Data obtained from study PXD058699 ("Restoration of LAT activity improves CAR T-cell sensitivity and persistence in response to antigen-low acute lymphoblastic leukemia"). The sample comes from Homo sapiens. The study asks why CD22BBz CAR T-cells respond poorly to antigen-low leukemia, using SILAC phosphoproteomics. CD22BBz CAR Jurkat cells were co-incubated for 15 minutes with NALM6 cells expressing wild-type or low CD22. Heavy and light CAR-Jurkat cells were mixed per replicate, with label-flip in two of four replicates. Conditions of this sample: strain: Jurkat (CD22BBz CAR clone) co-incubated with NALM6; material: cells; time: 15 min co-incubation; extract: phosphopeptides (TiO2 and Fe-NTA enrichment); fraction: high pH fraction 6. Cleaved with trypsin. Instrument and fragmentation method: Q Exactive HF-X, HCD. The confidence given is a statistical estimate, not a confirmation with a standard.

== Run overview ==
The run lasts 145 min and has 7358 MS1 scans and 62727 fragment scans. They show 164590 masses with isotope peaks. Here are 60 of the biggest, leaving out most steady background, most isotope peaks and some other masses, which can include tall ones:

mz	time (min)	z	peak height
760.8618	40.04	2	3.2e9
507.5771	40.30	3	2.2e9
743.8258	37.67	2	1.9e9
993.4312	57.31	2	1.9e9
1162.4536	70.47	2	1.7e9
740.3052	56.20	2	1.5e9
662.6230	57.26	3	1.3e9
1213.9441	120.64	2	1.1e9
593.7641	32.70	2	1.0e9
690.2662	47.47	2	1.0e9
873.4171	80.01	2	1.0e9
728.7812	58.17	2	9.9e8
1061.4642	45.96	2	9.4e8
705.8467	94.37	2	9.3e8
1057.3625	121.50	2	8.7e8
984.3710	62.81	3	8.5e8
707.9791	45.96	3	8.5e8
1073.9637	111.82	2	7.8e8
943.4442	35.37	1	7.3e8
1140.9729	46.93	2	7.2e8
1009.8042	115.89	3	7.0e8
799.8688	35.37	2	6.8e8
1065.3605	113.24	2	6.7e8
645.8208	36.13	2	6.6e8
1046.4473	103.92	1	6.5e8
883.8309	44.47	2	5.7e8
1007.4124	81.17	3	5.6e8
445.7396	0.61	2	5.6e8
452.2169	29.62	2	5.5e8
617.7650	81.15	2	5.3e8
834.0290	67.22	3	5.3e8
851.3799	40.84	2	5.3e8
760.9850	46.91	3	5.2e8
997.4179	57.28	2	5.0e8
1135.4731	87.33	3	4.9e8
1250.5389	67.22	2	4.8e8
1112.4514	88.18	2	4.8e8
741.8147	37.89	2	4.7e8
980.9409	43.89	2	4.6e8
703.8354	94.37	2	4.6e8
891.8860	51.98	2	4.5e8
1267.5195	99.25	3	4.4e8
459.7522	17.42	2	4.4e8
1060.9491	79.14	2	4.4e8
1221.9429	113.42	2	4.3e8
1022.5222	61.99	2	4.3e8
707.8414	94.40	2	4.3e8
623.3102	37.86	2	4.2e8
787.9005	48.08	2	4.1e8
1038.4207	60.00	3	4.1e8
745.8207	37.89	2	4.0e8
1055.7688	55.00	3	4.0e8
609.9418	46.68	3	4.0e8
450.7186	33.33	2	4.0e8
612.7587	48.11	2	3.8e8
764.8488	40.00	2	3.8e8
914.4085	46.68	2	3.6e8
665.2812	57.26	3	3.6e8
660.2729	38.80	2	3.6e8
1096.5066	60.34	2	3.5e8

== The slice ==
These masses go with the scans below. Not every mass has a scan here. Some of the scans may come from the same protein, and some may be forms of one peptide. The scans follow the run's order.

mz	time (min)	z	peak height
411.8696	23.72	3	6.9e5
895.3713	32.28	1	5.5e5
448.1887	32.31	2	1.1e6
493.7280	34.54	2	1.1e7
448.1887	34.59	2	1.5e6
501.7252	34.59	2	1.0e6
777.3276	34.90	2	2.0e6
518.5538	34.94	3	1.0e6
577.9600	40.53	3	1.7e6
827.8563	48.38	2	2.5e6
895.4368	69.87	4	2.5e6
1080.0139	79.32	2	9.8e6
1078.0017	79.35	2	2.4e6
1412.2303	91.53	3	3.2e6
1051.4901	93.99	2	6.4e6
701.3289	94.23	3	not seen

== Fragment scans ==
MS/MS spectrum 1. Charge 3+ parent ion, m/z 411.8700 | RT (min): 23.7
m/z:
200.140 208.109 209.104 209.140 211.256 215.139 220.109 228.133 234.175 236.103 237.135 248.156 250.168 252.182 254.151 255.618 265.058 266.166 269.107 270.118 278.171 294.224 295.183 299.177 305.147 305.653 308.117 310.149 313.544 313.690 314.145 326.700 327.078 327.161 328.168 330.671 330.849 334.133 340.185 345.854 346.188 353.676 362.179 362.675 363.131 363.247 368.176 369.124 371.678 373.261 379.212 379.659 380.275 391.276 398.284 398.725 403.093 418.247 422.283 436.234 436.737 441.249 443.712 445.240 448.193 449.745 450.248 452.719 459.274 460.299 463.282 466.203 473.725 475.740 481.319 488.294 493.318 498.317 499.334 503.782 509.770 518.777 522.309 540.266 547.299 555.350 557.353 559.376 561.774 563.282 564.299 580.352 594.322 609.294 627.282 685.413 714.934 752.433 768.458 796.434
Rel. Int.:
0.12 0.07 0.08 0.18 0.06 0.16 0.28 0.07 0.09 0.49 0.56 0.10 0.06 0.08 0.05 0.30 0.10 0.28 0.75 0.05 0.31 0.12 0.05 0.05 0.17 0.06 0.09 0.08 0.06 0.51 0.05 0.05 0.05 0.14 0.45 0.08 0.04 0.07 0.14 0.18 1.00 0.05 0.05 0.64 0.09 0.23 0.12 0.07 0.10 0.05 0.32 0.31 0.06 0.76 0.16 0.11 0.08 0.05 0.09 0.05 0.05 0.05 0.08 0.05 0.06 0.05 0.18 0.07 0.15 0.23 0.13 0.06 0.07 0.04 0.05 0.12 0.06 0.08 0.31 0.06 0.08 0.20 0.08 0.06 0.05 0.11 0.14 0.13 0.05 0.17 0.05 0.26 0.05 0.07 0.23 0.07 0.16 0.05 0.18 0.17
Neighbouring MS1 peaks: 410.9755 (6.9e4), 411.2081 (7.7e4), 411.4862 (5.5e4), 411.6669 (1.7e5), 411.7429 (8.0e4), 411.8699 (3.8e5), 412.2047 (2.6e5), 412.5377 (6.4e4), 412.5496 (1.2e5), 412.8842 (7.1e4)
Assignments: 266.166 y2+ +DK[Label:2H(4)]; 398.284 y3+ +K[Label:2H(4)]; 499.334 y4+ +T; 250.168 y4++; 685.413 y5+ +W; 237.135 b2+ +VH; 368.176 b3+ +M; 248.156 y2-H2O+; 380.275 y3-H2O+; 481.319 y4-H2O+; 768.458 y6-H3PO4+; 450.248 y7-H3PO4++; 518.777 y8-H3PO4++; 209.140 a2+; 340.185 a3+; 379.212 precursor-H3PO4+++
Candidate sequences:
- VHMT[Phospho]WTK[Label:2H(4)]DK[Label:2H(4)], probability 0.99
From: Solute carrier family 12 member 6 (SLC12A6, Q9UHW9)

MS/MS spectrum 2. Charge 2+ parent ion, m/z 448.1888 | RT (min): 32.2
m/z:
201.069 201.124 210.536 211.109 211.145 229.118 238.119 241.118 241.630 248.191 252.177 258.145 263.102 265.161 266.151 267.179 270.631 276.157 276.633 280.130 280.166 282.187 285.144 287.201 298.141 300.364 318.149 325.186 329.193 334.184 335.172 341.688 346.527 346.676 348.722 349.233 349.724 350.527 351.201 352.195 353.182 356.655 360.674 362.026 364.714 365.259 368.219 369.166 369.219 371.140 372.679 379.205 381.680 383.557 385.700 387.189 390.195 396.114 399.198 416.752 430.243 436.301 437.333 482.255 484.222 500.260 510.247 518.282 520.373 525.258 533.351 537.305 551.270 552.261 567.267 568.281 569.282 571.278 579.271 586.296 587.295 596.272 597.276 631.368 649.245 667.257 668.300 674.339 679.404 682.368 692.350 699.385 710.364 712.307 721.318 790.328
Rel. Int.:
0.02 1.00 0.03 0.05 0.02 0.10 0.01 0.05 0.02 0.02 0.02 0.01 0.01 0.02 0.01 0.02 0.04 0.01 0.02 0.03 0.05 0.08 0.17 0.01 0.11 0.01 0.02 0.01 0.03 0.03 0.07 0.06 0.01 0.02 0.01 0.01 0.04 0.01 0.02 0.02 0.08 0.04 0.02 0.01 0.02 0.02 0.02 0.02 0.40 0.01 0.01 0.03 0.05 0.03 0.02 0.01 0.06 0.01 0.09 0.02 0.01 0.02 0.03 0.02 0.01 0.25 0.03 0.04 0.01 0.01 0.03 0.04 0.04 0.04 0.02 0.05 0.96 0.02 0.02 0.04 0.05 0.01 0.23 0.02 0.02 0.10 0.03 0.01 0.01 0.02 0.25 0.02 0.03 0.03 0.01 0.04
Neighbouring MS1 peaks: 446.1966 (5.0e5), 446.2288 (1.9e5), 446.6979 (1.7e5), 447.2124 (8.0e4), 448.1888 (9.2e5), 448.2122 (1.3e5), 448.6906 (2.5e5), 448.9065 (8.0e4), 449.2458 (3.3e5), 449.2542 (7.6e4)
Assignments: 282.187 y2+ +TR[Label:13C(6)]; 369.219 y3+ +S; 500.260 y4+ +M; 667.257 y5+ +S[Phospho]; 229.118 b2+ +DL; 396.114 b3+ +S[Phospho]; 265.161 y2-NH3+; 352.195 y3-NH3+; 241.630 y4-H2O++; 569.282 y5-H3PO4+; 649.245 y5-H2O+; 285.144 y5-H3PO4++; 682.368 y6-H3PO4+; 341.688 y6-H3PO4++; 211.109 b2-H2O+; 298.141 b3-H3PO4+; 201.124 a2+; 399.198 precursor-H3PO4++
Candidate sequences:
- DLS[Phospho]MSTR[Label:13C(6)], probability 0.99
From: Zinc finger protein 330 (ZNF330, Q9Y3S2)

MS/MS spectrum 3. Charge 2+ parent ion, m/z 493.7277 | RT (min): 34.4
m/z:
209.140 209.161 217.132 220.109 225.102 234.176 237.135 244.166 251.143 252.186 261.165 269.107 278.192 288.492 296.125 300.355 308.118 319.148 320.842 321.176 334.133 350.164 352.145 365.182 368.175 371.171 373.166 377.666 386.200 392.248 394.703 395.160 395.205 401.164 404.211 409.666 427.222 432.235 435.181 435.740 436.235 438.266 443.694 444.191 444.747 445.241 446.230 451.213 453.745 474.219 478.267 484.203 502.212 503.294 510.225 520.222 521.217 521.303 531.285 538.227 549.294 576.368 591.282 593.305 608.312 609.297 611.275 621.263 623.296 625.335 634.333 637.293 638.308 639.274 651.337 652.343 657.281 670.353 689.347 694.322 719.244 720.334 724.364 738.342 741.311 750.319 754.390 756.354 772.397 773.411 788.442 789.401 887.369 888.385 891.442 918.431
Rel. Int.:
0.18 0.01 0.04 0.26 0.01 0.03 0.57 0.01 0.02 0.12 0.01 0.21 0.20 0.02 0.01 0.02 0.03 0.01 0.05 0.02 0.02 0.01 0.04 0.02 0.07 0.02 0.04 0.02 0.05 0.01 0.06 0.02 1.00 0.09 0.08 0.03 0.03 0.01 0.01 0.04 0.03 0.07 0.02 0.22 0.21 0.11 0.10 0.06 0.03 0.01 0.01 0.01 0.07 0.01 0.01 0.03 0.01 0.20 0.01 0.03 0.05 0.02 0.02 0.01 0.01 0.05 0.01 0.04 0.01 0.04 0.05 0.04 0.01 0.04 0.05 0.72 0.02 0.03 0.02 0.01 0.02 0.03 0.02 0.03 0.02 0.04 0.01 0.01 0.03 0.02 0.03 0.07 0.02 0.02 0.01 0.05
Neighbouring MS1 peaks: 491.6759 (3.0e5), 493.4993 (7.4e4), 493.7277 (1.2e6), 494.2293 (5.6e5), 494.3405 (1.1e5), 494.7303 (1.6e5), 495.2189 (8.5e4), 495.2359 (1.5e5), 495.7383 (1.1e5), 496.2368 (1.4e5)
Relative to scan 1, this peptide measures about 247.15 Da lighter. Recurring here: that scan's b2+ and b3+. Moved by the same mass: scan 1's y4+ to 252.186 (y2+ here), y5+ to 438.266 (y3+ here).
Assignments: 252.186 y2+ +TK[Label:2H(4)]; 438.266 y3+ +W; 750.319 y5+ +MT[Phospho]; 887.369 y6+ +H; 444.191 y6++; 237.135 b2+ +VH; 368.175 b3+ +M; 234.176 y2-H2O+; 521.303 y4-H3PO4+; 652.343 y5-H3PO4+; 789.401 y6-H3PO4+; 395.205 y6-H3PO4++; 350.164 b3-H2O+; 451.213 b4-H3PO4+; 637.293 b5-H3PO4+; 319.148 b5-H3PO4++; 738.342 b6-H3PO4+; 209.140 a2+; 269.107 internal-HM
Candidate sequences:
- VHMT[Phospho]WTK[Label:2H(4)], probability 0.99
From: Solute carrier family 12 member 6 (SLC12A6, Q9UHW9)

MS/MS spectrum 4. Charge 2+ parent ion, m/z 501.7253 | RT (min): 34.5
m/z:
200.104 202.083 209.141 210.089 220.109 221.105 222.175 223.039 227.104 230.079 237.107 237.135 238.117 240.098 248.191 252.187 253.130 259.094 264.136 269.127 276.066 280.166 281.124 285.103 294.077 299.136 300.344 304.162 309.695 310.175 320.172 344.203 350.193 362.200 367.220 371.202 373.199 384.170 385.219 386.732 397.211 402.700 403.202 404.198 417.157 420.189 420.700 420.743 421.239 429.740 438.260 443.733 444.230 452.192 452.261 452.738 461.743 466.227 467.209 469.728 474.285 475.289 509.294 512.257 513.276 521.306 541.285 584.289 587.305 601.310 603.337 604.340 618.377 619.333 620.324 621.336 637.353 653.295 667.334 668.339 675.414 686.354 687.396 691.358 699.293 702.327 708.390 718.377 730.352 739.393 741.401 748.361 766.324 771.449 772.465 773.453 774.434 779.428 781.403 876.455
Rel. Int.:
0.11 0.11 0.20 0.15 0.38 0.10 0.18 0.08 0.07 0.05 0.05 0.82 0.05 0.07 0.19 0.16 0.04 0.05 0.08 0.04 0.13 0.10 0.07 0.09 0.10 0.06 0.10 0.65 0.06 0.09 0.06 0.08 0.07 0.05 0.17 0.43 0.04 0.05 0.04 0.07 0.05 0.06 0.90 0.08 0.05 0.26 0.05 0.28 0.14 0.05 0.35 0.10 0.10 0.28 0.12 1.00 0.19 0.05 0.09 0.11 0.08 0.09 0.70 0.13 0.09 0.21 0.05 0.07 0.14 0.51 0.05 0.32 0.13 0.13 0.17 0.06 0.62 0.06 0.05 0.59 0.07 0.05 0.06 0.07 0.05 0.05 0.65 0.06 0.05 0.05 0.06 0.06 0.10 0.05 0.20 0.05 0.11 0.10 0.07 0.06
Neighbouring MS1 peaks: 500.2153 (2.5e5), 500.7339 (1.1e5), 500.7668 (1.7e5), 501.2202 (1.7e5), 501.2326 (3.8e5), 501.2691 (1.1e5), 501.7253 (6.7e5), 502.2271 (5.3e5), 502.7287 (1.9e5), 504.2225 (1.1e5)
Relative to scan 3, this peptide measures about 16.00 Da heavier. Recurring here: scan 3's b2+, y2+ and y3+. Moved by the same mass, divided by the ion's charge: that scan's b3+ to 384.170, y5+ to 766.324, y6++ to 452.192.
Assignments: 252.187 y2+ +TK[Label:2H(4)]; 438.260 y3+ +W; 766.324 y5+ +M[Oxidation]T[Phospho]; 452.192 y6++ +H; 237.135 b2+ +VH; 384.170 b3+ +M[Oxidation]; 421.239 y3-NH3+; 521.306 y4-H3PO4+; 668.339 y5-H3PO4+; 403.202 y6-H3PO4++; 420.189 y6-CH4SO++; 320.172 b3-CH4SO+; 467.209 b4-H3PO4+; 653.295 b5-H3PO4+; 209.141 a2+; 452.738 precursor-H3PO4++; 469.728 precursor-CH4SO++
Candidate sequences:
- VHM[Oxidation]T[Phospho]WTK[Label:2H(4)], probability 0.98
From: Solute carrier family 12 member 6 (SLC12A6, Q9UHW9)

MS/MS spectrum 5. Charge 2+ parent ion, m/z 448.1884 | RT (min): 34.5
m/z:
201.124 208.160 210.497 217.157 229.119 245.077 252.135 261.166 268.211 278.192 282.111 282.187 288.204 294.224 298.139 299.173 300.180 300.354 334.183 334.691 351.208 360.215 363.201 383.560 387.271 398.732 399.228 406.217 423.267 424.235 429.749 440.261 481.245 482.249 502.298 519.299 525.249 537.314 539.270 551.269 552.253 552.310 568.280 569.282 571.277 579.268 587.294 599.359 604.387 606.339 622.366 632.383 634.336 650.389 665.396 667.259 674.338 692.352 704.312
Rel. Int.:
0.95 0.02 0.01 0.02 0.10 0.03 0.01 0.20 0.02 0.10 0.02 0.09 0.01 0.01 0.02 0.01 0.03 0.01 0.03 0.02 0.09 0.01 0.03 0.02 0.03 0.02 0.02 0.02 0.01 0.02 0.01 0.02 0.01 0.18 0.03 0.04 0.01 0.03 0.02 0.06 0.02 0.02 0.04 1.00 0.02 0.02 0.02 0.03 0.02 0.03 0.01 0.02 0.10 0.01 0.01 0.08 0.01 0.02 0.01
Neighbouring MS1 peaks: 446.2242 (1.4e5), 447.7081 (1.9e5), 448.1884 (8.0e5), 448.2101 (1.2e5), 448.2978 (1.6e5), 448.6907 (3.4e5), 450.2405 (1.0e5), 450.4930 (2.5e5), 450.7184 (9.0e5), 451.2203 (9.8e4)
The same precursor as scan 2, but 2 min later. A modification may sit on another residue here, which would move the fragments between the two sites. Recurring here: scan 2's b2+, y2+ and y5+.
Assignments: 282.187 y2+ +TR[Label:13C(6)]; 667.259 y5+ +SMS[Phospho]; 229.119 b2+ +DL; 351.208 y3-H3PO4+; 482.249 y4-H3PO4+; 569.282 y5-H3PO4+; 298.139 b3-H2O+; 201.124 a2+
Candidate sequences:
- DLSMS[Phospho]TR[Label:13C(6)], probability 0.95
From: Zinc finger protein 330 (ZNF330, Q9Y3S2)

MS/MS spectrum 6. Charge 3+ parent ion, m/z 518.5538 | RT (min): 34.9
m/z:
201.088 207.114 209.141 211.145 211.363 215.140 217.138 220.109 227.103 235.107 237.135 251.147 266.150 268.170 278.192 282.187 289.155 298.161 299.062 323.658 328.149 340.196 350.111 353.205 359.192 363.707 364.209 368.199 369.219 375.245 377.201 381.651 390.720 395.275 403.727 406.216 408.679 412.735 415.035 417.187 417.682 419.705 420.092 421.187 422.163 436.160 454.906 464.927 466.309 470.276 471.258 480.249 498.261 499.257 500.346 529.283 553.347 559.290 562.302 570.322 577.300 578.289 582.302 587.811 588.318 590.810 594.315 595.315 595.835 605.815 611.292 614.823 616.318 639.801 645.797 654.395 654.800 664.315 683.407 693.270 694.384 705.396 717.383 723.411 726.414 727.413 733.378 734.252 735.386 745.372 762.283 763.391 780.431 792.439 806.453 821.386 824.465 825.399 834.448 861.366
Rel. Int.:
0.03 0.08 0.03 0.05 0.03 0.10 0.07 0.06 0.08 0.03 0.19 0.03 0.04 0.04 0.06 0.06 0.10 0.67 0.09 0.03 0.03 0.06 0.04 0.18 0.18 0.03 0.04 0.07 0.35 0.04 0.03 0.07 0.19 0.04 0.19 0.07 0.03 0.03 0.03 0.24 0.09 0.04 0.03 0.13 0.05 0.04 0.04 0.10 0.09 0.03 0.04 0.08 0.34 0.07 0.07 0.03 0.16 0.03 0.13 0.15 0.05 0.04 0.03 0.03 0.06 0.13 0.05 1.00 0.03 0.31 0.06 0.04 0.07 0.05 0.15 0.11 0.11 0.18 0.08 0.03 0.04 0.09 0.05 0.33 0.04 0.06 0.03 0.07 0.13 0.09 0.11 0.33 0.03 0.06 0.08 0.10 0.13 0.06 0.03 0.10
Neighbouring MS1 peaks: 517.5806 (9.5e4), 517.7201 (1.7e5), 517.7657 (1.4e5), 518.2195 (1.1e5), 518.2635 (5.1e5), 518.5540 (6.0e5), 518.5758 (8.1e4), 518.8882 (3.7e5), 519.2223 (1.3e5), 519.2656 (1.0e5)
Assignments: 268.170 y2+ +SR[Label:13C(6)]; 369.219 y3+ +T; 498.261 y4+ +E; 595.315 y5+ +P; 298.161 y5++; 694.384 y6+ +V; 235.107 b2+ +FS; 693.270 b5+ +S[Phospho]R[Label:13C(6)]E; 251.147 y2-NH3+; 480.249 y4-H2O+; 577.300 y5-H2O+; 578.289 y5-NH3+; 289.155 y5-H2O++; 611.292 y10-H3PO4++; 654.800 y11-H3PO4++; 762.283 b6-H3PO4+; 381.651 b6-H3PO4++; 207.114 a2+; 328.149 internal-PET
Candidate sequences:
- FSS[Phospho]R[Label:13C(6)]ES[Phospho]VPETSR[Label:13C(6)], probability 0.90
- FS[Phospho]SR[Label:13C(6)]ES[Phospho]VPETSR[Label:13C(6)], probability 0.05
From: Solute carrier family 12 member 6 (SLC12A6, Q9UHW9)

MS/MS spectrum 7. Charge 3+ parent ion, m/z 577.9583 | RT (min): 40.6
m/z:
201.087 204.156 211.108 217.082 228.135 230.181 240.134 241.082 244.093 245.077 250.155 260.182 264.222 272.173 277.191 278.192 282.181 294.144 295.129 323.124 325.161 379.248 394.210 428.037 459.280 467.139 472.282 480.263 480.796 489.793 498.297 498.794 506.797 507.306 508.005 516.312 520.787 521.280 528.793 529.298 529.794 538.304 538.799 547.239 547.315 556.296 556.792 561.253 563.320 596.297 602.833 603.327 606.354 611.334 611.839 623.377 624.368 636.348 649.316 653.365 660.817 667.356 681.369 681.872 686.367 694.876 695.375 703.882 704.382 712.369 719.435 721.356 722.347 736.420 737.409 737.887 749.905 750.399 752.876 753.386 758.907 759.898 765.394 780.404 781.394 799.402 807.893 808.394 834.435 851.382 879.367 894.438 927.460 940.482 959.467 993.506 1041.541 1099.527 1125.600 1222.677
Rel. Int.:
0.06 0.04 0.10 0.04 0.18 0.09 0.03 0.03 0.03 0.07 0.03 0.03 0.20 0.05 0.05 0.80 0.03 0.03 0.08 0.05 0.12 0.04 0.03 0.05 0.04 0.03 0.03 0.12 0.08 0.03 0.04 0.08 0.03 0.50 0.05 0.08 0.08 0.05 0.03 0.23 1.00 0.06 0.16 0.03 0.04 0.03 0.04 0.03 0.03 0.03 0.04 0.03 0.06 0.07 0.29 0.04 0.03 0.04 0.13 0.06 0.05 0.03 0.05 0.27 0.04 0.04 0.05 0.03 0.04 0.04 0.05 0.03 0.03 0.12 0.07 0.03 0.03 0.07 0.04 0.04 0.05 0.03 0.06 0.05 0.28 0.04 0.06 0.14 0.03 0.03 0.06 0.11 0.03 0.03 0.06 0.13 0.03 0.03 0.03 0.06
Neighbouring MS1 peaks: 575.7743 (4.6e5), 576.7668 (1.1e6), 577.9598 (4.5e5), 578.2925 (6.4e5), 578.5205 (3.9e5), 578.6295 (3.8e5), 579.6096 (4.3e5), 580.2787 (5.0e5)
Assignments: 264.222 y2+ +LK[Label:2H(4)]; 379.248 y3+ +D; 507.306 y4+ +Q; 636.348 y5+ +E; 765.394 y6+ +E; 894.438 y7+ +E; 993.506 y8+ +V; 563.320 y9++ +K[Label:2H(4)]; 1222.677 y10+ +P; 611.839 y10++; 752.876 y12++ +TT[Phospho]; 228.135 b2+ +VQ; 602.833 y10-H2O++; 603.327 y10-NH3++; 653.365 y11-H3PO4++; 703.882 y12-H3PO4++; 807.893 y13-H2O++; 808.394 y13-NH3++; 211.108 b2-NH3+; 721.356 b6-H2O+; 722.347 b6-NH3+; 704.382 y12-H3PO4++ isotope
Candidate sequences:
- VQTT[Phospho]PK[Label:2H(4)]VEEEQDLK[Label:2H(4)], probability 0.95
- VQT[Phospho]TPK[Label:2H(4)]VEEEQDLK[Label:2H(4)], probability 0.05
From: Formin-binding protein 4 (FNBP4, Q8N3X1)

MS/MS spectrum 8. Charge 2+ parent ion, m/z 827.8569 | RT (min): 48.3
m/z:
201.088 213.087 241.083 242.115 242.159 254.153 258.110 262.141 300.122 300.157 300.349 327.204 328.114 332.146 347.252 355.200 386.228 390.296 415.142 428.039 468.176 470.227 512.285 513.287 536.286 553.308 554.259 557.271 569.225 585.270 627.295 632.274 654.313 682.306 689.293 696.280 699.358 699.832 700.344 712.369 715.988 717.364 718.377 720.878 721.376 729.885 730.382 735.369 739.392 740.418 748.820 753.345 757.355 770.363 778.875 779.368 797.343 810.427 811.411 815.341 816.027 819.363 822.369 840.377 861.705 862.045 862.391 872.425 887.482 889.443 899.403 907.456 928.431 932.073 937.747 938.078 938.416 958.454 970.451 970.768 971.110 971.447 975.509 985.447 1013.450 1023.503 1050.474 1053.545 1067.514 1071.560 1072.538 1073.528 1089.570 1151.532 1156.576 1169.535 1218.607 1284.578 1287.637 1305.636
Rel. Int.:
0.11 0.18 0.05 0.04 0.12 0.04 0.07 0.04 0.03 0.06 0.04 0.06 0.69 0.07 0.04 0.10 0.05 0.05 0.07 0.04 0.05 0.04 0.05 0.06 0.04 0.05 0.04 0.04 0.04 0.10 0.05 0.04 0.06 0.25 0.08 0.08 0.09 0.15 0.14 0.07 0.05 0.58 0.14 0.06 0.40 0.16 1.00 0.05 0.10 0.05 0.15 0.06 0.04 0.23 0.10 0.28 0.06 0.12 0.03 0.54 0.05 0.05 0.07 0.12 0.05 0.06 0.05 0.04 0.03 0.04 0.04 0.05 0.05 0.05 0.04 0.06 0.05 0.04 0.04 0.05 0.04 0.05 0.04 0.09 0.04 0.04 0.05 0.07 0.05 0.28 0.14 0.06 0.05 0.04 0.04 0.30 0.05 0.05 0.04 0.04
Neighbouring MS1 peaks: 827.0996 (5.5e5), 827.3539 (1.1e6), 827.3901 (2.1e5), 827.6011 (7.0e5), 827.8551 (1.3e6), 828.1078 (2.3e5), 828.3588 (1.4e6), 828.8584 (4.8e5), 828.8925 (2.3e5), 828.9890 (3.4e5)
Assignments: 332.146 y3+ +PDT; 815.341 y7+; 928.431 y8+ +L; 985.447 y9+ +G; 1169.535 y11+ +PS; 585.270 y11++; 748.820 y14++ +PDD; 840.377 b9+; 1156.576 b12+ +PGR[Label:13C(6)]; 717.364 y7-H3PO4+; 887.482 y9-H3PO4+; 1071.560 y11-H3PO4+; 1151.532 y11-H2O+; 536.286 y11-H3PO4++; 699.832 y14-H3PO4++; 468.176 b5-H2O+; 822.369 b9-H2O+; 778.875 precursor-H3PO4++; 242.115 internal-PSG; 300.122 internal-SPD; 328.114 internal-PDD; 355.200 internal-PSGL; 569.225 internal-PDDPSG; 696.280 internal-PGR[Label:13C(6)]S[Phospho]PD
Candidate sequences:
- ASPDDPSGLPGR[Label:13C(6)]S[Phospho]PDT, probability 0.95
- ASPDDPSGLPGR[Label:13C(6)]SPDT[Phospho], probability 0.05
From: Protein mono-ADP-ribosyltransferase PARP10 (PARP10, Q53GL7)

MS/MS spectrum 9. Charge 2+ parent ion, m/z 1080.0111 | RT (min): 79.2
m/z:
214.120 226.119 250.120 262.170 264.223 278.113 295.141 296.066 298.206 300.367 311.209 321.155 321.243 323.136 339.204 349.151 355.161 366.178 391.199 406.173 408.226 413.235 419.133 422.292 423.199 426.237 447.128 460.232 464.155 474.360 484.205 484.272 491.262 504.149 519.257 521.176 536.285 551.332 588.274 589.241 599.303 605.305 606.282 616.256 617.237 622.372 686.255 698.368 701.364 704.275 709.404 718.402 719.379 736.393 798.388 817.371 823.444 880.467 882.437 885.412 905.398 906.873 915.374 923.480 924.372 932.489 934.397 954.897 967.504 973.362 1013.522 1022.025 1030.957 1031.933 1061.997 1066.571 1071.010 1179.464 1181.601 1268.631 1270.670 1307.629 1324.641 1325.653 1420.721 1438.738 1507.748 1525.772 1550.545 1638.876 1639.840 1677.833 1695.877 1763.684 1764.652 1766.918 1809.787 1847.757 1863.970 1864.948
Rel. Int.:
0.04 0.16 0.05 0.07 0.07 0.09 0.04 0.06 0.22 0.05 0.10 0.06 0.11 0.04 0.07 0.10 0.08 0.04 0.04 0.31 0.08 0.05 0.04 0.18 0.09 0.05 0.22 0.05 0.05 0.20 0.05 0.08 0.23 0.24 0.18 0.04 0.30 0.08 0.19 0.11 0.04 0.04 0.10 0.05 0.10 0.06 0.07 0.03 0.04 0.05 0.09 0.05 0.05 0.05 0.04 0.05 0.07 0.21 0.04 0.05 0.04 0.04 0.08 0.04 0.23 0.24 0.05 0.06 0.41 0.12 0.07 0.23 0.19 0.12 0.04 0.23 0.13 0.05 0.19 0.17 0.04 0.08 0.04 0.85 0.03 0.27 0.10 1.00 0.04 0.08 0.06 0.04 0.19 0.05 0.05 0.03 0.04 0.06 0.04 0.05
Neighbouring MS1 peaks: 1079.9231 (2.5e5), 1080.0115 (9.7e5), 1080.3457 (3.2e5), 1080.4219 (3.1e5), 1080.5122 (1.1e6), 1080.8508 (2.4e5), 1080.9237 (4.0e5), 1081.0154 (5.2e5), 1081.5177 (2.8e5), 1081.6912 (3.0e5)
Assignments: 264.223 y2+ +LK[Label:2H(4)]; 321.243 y3+ +G; 422.292 y4+ +T; 551.332 y5+ +E; 622.372 y6+ +A; 709.404 y7+ +S; 823.444 y8+ +N; 880.467 y9+ +G; 967.504 y10+ +S; 1066.571 y11+ +V; 1181.601 y12+ +D; 1268.631 y13+ +S; 1325.653 y14+ +G; 1438.738 y15+ +L; 1525.772 y16+ +S; 1695.877 y18+ +GI; 1766.918 y19+ +A; 1863.970 y20+ +P; 932.489 y20++; 296.066 b2+ +QS[Phospho]; 464.155 b4+ +PA; 521.176 b5+ +G; 1307.629 y14-H2O+; 1420.721 y15-H2O+; 1507.748 y16-H2O+; 923.480 y20-H2O++; 295.141 b3-H3PO4+; 366.178 b4-H3PO4+; 447.128 b4-NH3+; 423.199 b5-H3PO4+; 504.149 b5-NH3+; 536.285 b6-H3PO4+; 616.256 b6-H2O+; 617.237 b6-NH3+; 704.275 b7-NH3+; 736.393 b8-H3PO4+; 1071.010 precursor-H2O++; 226.119 internal-PAG; 339.204 internal-PAGI; 426.237 internal-PAGIS
Candidate sequences:
- QS[Phospho]PAGISLGSDVSGNSAETGLK[Label:2H(4)], probability 0.99
From: AP-4 complex subunit epsilon-1 (AP4E1, Q9UPM8)

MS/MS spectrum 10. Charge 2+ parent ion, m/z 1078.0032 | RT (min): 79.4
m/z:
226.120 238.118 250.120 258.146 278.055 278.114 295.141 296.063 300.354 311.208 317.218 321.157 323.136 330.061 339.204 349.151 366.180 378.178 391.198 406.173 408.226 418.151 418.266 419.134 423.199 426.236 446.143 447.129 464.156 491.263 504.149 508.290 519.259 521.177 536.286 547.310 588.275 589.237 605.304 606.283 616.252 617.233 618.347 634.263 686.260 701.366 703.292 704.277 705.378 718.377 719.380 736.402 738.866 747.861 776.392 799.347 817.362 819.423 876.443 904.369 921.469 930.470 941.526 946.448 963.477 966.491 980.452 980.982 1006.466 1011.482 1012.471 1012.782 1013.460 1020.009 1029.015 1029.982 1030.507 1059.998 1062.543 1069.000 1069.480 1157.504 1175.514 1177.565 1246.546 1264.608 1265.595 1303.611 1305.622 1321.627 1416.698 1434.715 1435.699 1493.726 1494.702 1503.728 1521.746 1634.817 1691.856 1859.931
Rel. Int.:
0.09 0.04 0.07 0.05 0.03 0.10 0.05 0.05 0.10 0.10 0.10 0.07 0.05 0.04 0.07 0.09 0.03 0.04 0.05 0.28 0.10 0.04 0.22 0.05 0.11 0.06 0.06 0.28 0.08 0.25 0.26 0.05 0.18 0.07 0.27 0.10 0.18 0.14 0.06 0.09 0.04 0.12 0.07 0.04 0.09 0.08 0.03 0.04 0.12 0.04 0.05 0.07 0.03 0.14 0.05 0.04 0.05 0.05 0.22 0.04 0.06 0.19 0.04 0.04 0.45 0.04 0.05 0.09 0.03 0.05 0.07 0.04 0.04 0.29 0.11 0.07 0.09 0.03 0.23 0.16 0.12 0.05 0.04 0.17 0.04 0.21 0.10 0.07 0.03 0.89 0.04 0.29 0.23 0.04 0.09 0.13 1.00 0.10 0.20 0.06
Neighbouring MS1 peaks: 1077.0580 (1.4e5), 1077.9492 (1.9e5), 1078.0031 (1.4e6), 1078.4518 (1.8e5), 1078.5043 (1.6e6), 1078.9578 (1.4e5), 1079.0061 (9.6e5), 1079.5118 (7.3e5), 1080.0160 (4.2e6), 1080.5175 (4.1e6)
Against scan 9, this peptide measures about 4.02 Da lighter. The peaks in common include scan 9's b2+, b4+ and b5+. Moved by the same mass: scan 9's y4+ to 418.266, y5+ to 547.310, y6+ to 618.347, y7+ to 705.378, y8+ to 819.423.
Assignments: 317.218 y3+ +GLK; 418.266 y4+ +T; 547.310 y5+ +E; 618.347 y6+ +A; 705.378 y7+ +S; 819.423 y8+ +N; 876.443 y9+ +G; 963.477 y10+ +S; 1062.543 y11+ +V; 1177.565 y12+ +D; 1264.608 y13+ +S; 1321.627 y14+ +G; 1434.715 y15+ +L; 1521.746 y16+ +S; 1634.817 y17+ +I; 1691.856 y18+ +G; 1859.931 y20+ +PA; 930.470 y20++; 296.063 b2+ +QS[Phospho]; 464.156 b4+ +PA; 521.177 b5+ +G; 634.263 b6+ +I; 946.448 y10-NH3+; 1303.611 y14-H2O+; 1416.698 y15-H2O+; 1503.728 y16-H2O+; 921.469 y20-H2O++; 278.055 b2-H2O+; 295.141 b3-H3PO4+; 366.180 b4-H3PO4+; 446.143 b4-H2O+; 447.129 b4-NH3+; 423.199 b5-H3PO4+; 504.149 b5-NH3+; 536.286 b6-H3PO4+; 616.252 b6-H2O+; 617.233 b6-NH3+; 703.292 b7-H2O+; 704.277 b7-NH3+; 736.402 b8-H3PO4+; 817.362 b8-NH3+; 1175.514 b12-NH3+; 1029.015 precursor-H3PO4++; 1069.000 precursor-H2O++; 1069.480 precursor-NH3++; 226.120 internal-PAG; 258.146 internal-GIS; 339.204 internal-PAGI; 426.236 internal-PAGIS
Candidate sequences:
- QS[Phospho]PAGISLGSDVSGNSAETGLK, probability 0.99
From: AP-4 complex subunit epsilon-1 (AP4E1, Q9UPM8)

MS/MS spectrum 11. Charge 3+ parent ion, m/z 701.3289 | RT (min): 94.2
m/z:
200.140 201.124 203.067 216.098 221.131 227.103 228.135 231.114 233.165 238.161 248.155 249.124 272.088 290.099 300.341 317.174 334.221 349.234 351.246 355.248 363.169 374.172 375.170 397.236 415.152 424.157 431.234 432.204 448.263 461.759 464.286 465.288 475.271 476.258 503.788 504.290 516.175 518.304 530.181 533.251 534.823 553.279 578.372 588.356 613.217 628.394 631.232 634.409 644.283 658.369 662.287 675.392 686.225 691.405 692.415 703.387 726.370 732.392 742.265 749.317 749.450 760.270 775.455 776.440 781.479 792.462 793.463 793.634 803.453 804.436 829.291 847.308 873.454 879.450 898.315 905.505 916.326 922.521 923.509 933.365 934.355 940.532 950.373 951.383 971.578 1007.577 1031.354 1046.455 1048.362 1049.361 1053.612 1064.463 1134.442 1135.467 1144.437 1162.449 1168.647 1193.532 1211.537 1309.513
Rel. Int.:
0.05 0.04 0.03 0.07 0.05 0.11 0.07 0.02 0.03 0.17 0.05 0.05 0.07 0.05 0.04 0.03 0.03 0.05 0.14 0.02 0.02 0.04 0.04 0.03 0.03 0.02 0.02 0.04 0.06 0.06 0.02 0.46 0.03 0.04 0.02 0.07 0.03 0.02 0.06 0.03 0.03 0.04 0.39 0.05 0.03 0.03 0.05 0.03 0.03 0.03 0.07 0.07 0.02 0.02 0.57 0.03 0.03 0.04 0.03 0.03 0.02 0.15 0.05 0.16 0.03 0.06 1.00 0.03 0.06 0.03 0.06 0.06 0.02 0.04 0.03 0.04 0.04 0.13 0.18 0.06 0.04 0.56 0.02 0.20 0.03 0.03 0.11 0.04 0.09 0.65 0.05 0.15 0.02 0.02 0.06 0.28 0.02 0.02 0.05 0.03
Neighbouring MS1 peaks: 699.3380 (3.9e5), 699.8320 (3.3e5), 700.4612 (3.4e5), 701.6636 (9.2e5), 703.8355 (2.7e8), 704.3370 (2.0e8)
Assignments: 238.161 y2+ +GR[Label:13C(6)]; 351.246 y3+ +L; 465.288 y4+ +N; 578.372 y5+ +L; 692.415 y6+ +N; 793.463 y7+ +T; 397.236 y7++; 940.532 y8+ +F; 1053.612 y9+ +L; 1168.647 y10+ +D; 248.155 b2+ +K[Label:2H(4)]D; 415.152 b3+ +S[Phospho]; 530.181 b4+ +D; 631.232 b5+ +T; 760.270 b6+ +E; 847.308 b7+ +S; 424.157 b7++; 1049.361 b9+ +SD; 1162.449 b10+ +L; 1309.513 b11+ +F; 334.221 y3-NH3+; 448.263 y4-NH3+; 675.392 y6-NH3+; 775.455 y7-H2O+; 776.440 y7-NH3+; 922.521 y8-H2O+; 923.509 y8-NH3+; 461.759 y8-H2O++; 518.304 y9-H2O++; 317.174 b3-H3PO4+; 432.204 b4-H3PO4+; 533.251 b5-H3PO4+; 613.217 b5-H2O+; 742.265 b6-H2O+; 829.291 b7-H2O+; 375.170 b7-H3PO4++; 916.326 b8-H2O+; 951.383 b9-H3PO4+; 1031.354 b9-H2O+; 516.175 b9-H2O++; 1064.463 b10-H3PO4+; 1144.437 b10-H2O+; 1211.537 b11-H3PO4+; 200.140 internal-NL-CO; 203.067 internal-SD; 216.098 internal-TN; 221.131 internal-FT-CO; 228.135 internal-NL; 231.114 internal-FT-H2O; 249.124 internal-FT; 272.088 internal-SSD-H2O; 290.099 internal-SSD; 363.169 internal-FTN
Candidate sequences:
- K[Label:2H(4)]DS[Phospho]DTESSDLFTNLNLGR[Label:13C(6)], probability 0.99
From: Zinc finger protein 330 (ZNF330, Q9Y3S2)

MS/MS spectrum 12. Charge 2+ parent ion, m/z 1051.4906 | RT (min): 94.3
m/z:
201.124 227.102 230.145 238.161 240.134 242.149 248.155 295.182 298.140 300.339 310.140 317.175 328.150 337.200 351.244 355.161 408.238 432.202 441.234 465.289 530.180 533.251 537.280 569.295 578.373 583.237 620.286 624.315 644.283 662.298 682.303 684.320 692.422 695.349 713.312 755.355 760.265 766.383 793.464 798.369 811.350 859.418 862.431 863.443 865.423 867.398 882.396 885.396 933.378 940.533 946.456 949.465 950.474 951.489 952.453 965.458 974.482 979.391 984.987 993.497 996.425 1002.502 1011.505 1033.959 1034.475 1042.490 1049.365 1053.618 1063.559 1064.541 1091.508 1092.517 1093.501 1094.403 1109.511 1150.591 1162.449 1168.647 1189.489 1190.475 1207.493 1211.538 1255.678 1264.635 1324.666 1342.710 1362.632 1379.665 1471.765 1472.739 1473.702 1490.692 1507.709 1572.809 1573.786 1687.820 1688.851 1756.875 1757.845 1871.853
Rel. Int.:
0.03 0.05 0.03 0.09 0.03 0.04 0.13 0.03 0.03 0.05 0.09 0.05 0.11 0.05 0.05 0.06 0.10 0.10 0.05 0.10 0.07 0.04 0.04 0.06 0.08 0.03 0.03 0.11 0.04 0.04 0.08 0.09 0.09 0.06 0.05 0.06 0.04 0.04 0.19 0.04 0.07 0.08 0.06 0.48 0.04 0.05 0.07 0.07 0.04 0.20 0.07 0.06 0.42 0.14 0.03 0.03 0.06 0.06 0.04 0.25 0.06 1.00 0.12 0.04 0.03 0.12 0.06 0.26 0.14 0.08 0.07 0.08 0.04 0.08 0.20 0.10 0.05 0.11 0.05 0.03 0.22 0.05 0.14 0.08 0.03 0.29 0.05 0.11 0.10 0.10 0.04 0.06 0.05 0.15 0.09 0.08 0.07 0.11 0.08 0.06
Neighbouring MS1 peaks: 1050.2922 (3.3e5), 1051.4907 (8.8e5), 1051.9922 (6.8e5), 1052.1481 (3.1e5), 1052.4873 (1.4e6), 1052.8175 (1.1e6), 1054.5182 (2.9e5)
The same neutral mass as scan 11, in a different charge state and at about the same time. The peaks in common include that scan's y3+, y4+, y5+, y6+, y7+, y8+, y9+ and y10+.
Assignments: 238.161 y2+ +GR[Label:13C(6)]; 351.244 y3+ +L; 465.289 y4+ +N; 578.373 y5+ +L; 692.422 y6+ +N; 793.464 y7+ +T; 940.533 y8+ +F; 1053.618 y9+ +L; 1168.647 y10+ +D; 1255.678 y11+ +S; 1342.710 y12+ +S; 1471.765 y13+ +E; 1572.809 y14+ +T; 1687.820 y15+ +D; 248.155 b2+ +K[Label:2H(4)]D; 530.180 b4+ +S[Phospho]D; 760.265 b6+ +TE; 1049.365 b9+ +SSD; 1162.449 b10+ +L; 230.145 b2-H2O+; 317.175 b3-H3PO4+; 432.202 b4-H3PO4+; 533.251 b5-H3PO4+; 662.298 b6-H3PO4+; 1211.538 b11-H3PO4+; 1002.502 precursor-H3PO4++; 1042.490 precursor-H2O++
Candidate sequences:
- K[Label:2H(4)]DS[Phospho]DTESSDLFTNLNLGR[Label:13C(6)], probability 0.99
From: Zinc finger protein 330 (ZNF330, Q9Y3S2)

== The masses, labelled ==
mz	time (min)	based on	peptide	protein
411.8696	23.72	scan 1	VHMT[Phospho]WTK[Label:2H(4)]DK[Label:2H(4)]	SLC12A6
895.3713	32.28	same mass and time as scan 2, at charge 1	DLS[Phospho]MSTR[Label:13C(6)]	ZNF330
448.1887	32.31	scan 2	DLS[Phospho]MSTR[Label:13C(6)]	ZNF330
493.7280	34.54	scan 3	VHMT[Phospho]WTK[Label:2H(4)]	SLC12A6
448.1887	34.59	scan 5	DLSMS[Phospho]TR[Label:13C(6)]	ZNF330
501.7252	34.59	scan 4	VHM[Oxidation]T[Phospho]WTK[Label:2H(4)]	SLC12A6
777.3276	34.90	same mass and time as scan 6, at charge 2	FSS[Phospho]R[Label:13C(6)]ES[Phospho]VPETSR[Label:13C(6)] (site uncertain)	SLC12A6
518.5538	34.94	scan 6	FSS[Phospho]R[Label:13C(6)]ES[Phospho]VPETSR[Label:13C(6)] (site uncertain)	SLC12A6
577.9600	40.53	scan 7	VQTT[Phospho]PK[Label:2H(4)]VEEEQDLK[Label:2H(4)] (site uncertain)	FNBP4
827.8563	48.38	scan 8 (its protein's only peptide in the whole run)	ASPDDPSGLPGR[Label:13C(6)]S[Phospho]PDT (site uncertain)	PARP10 (rests on one peptide)
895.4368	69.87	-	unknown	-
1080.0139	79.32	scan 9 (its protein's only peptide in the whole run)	QS[Phospho]PAGISLGSDVSGNSAETGLK[Label:2H(4)]	AP4E1 (rests on one peptide)
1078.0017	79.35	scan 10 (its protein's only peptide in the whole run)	QS[Phospho]PAGISLGSDVSGNSAETGLK	AP4E1 (rests on one peptide)
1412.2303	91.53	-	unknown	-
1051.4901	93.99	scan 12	K[Label:2H(4)]DS[Phospho]DTESSDLFTNLNLGR[Label:13C(6)]	ZNF330
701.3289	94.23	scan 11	K[Label:2H(4)]DS[Phospho]DTESSDLFTNLNLGR[Label:13C(6)]	ZNF330

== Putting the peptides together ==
- Scans 1, 3, 4 and 6: 3 peptides of Solute carrier family 12 member 6 (SLC12A6, Q9UHW9). These scans cover residues 45-56 and 1045-1053 of its 1150 residues.
- Scans 2, 5, 11 and 12: 2 peptides of Zinc finger protein 330 (ZNF330, Q9Y3S2). These scans cover residues 225-231 and 289-306 of its 320 residues.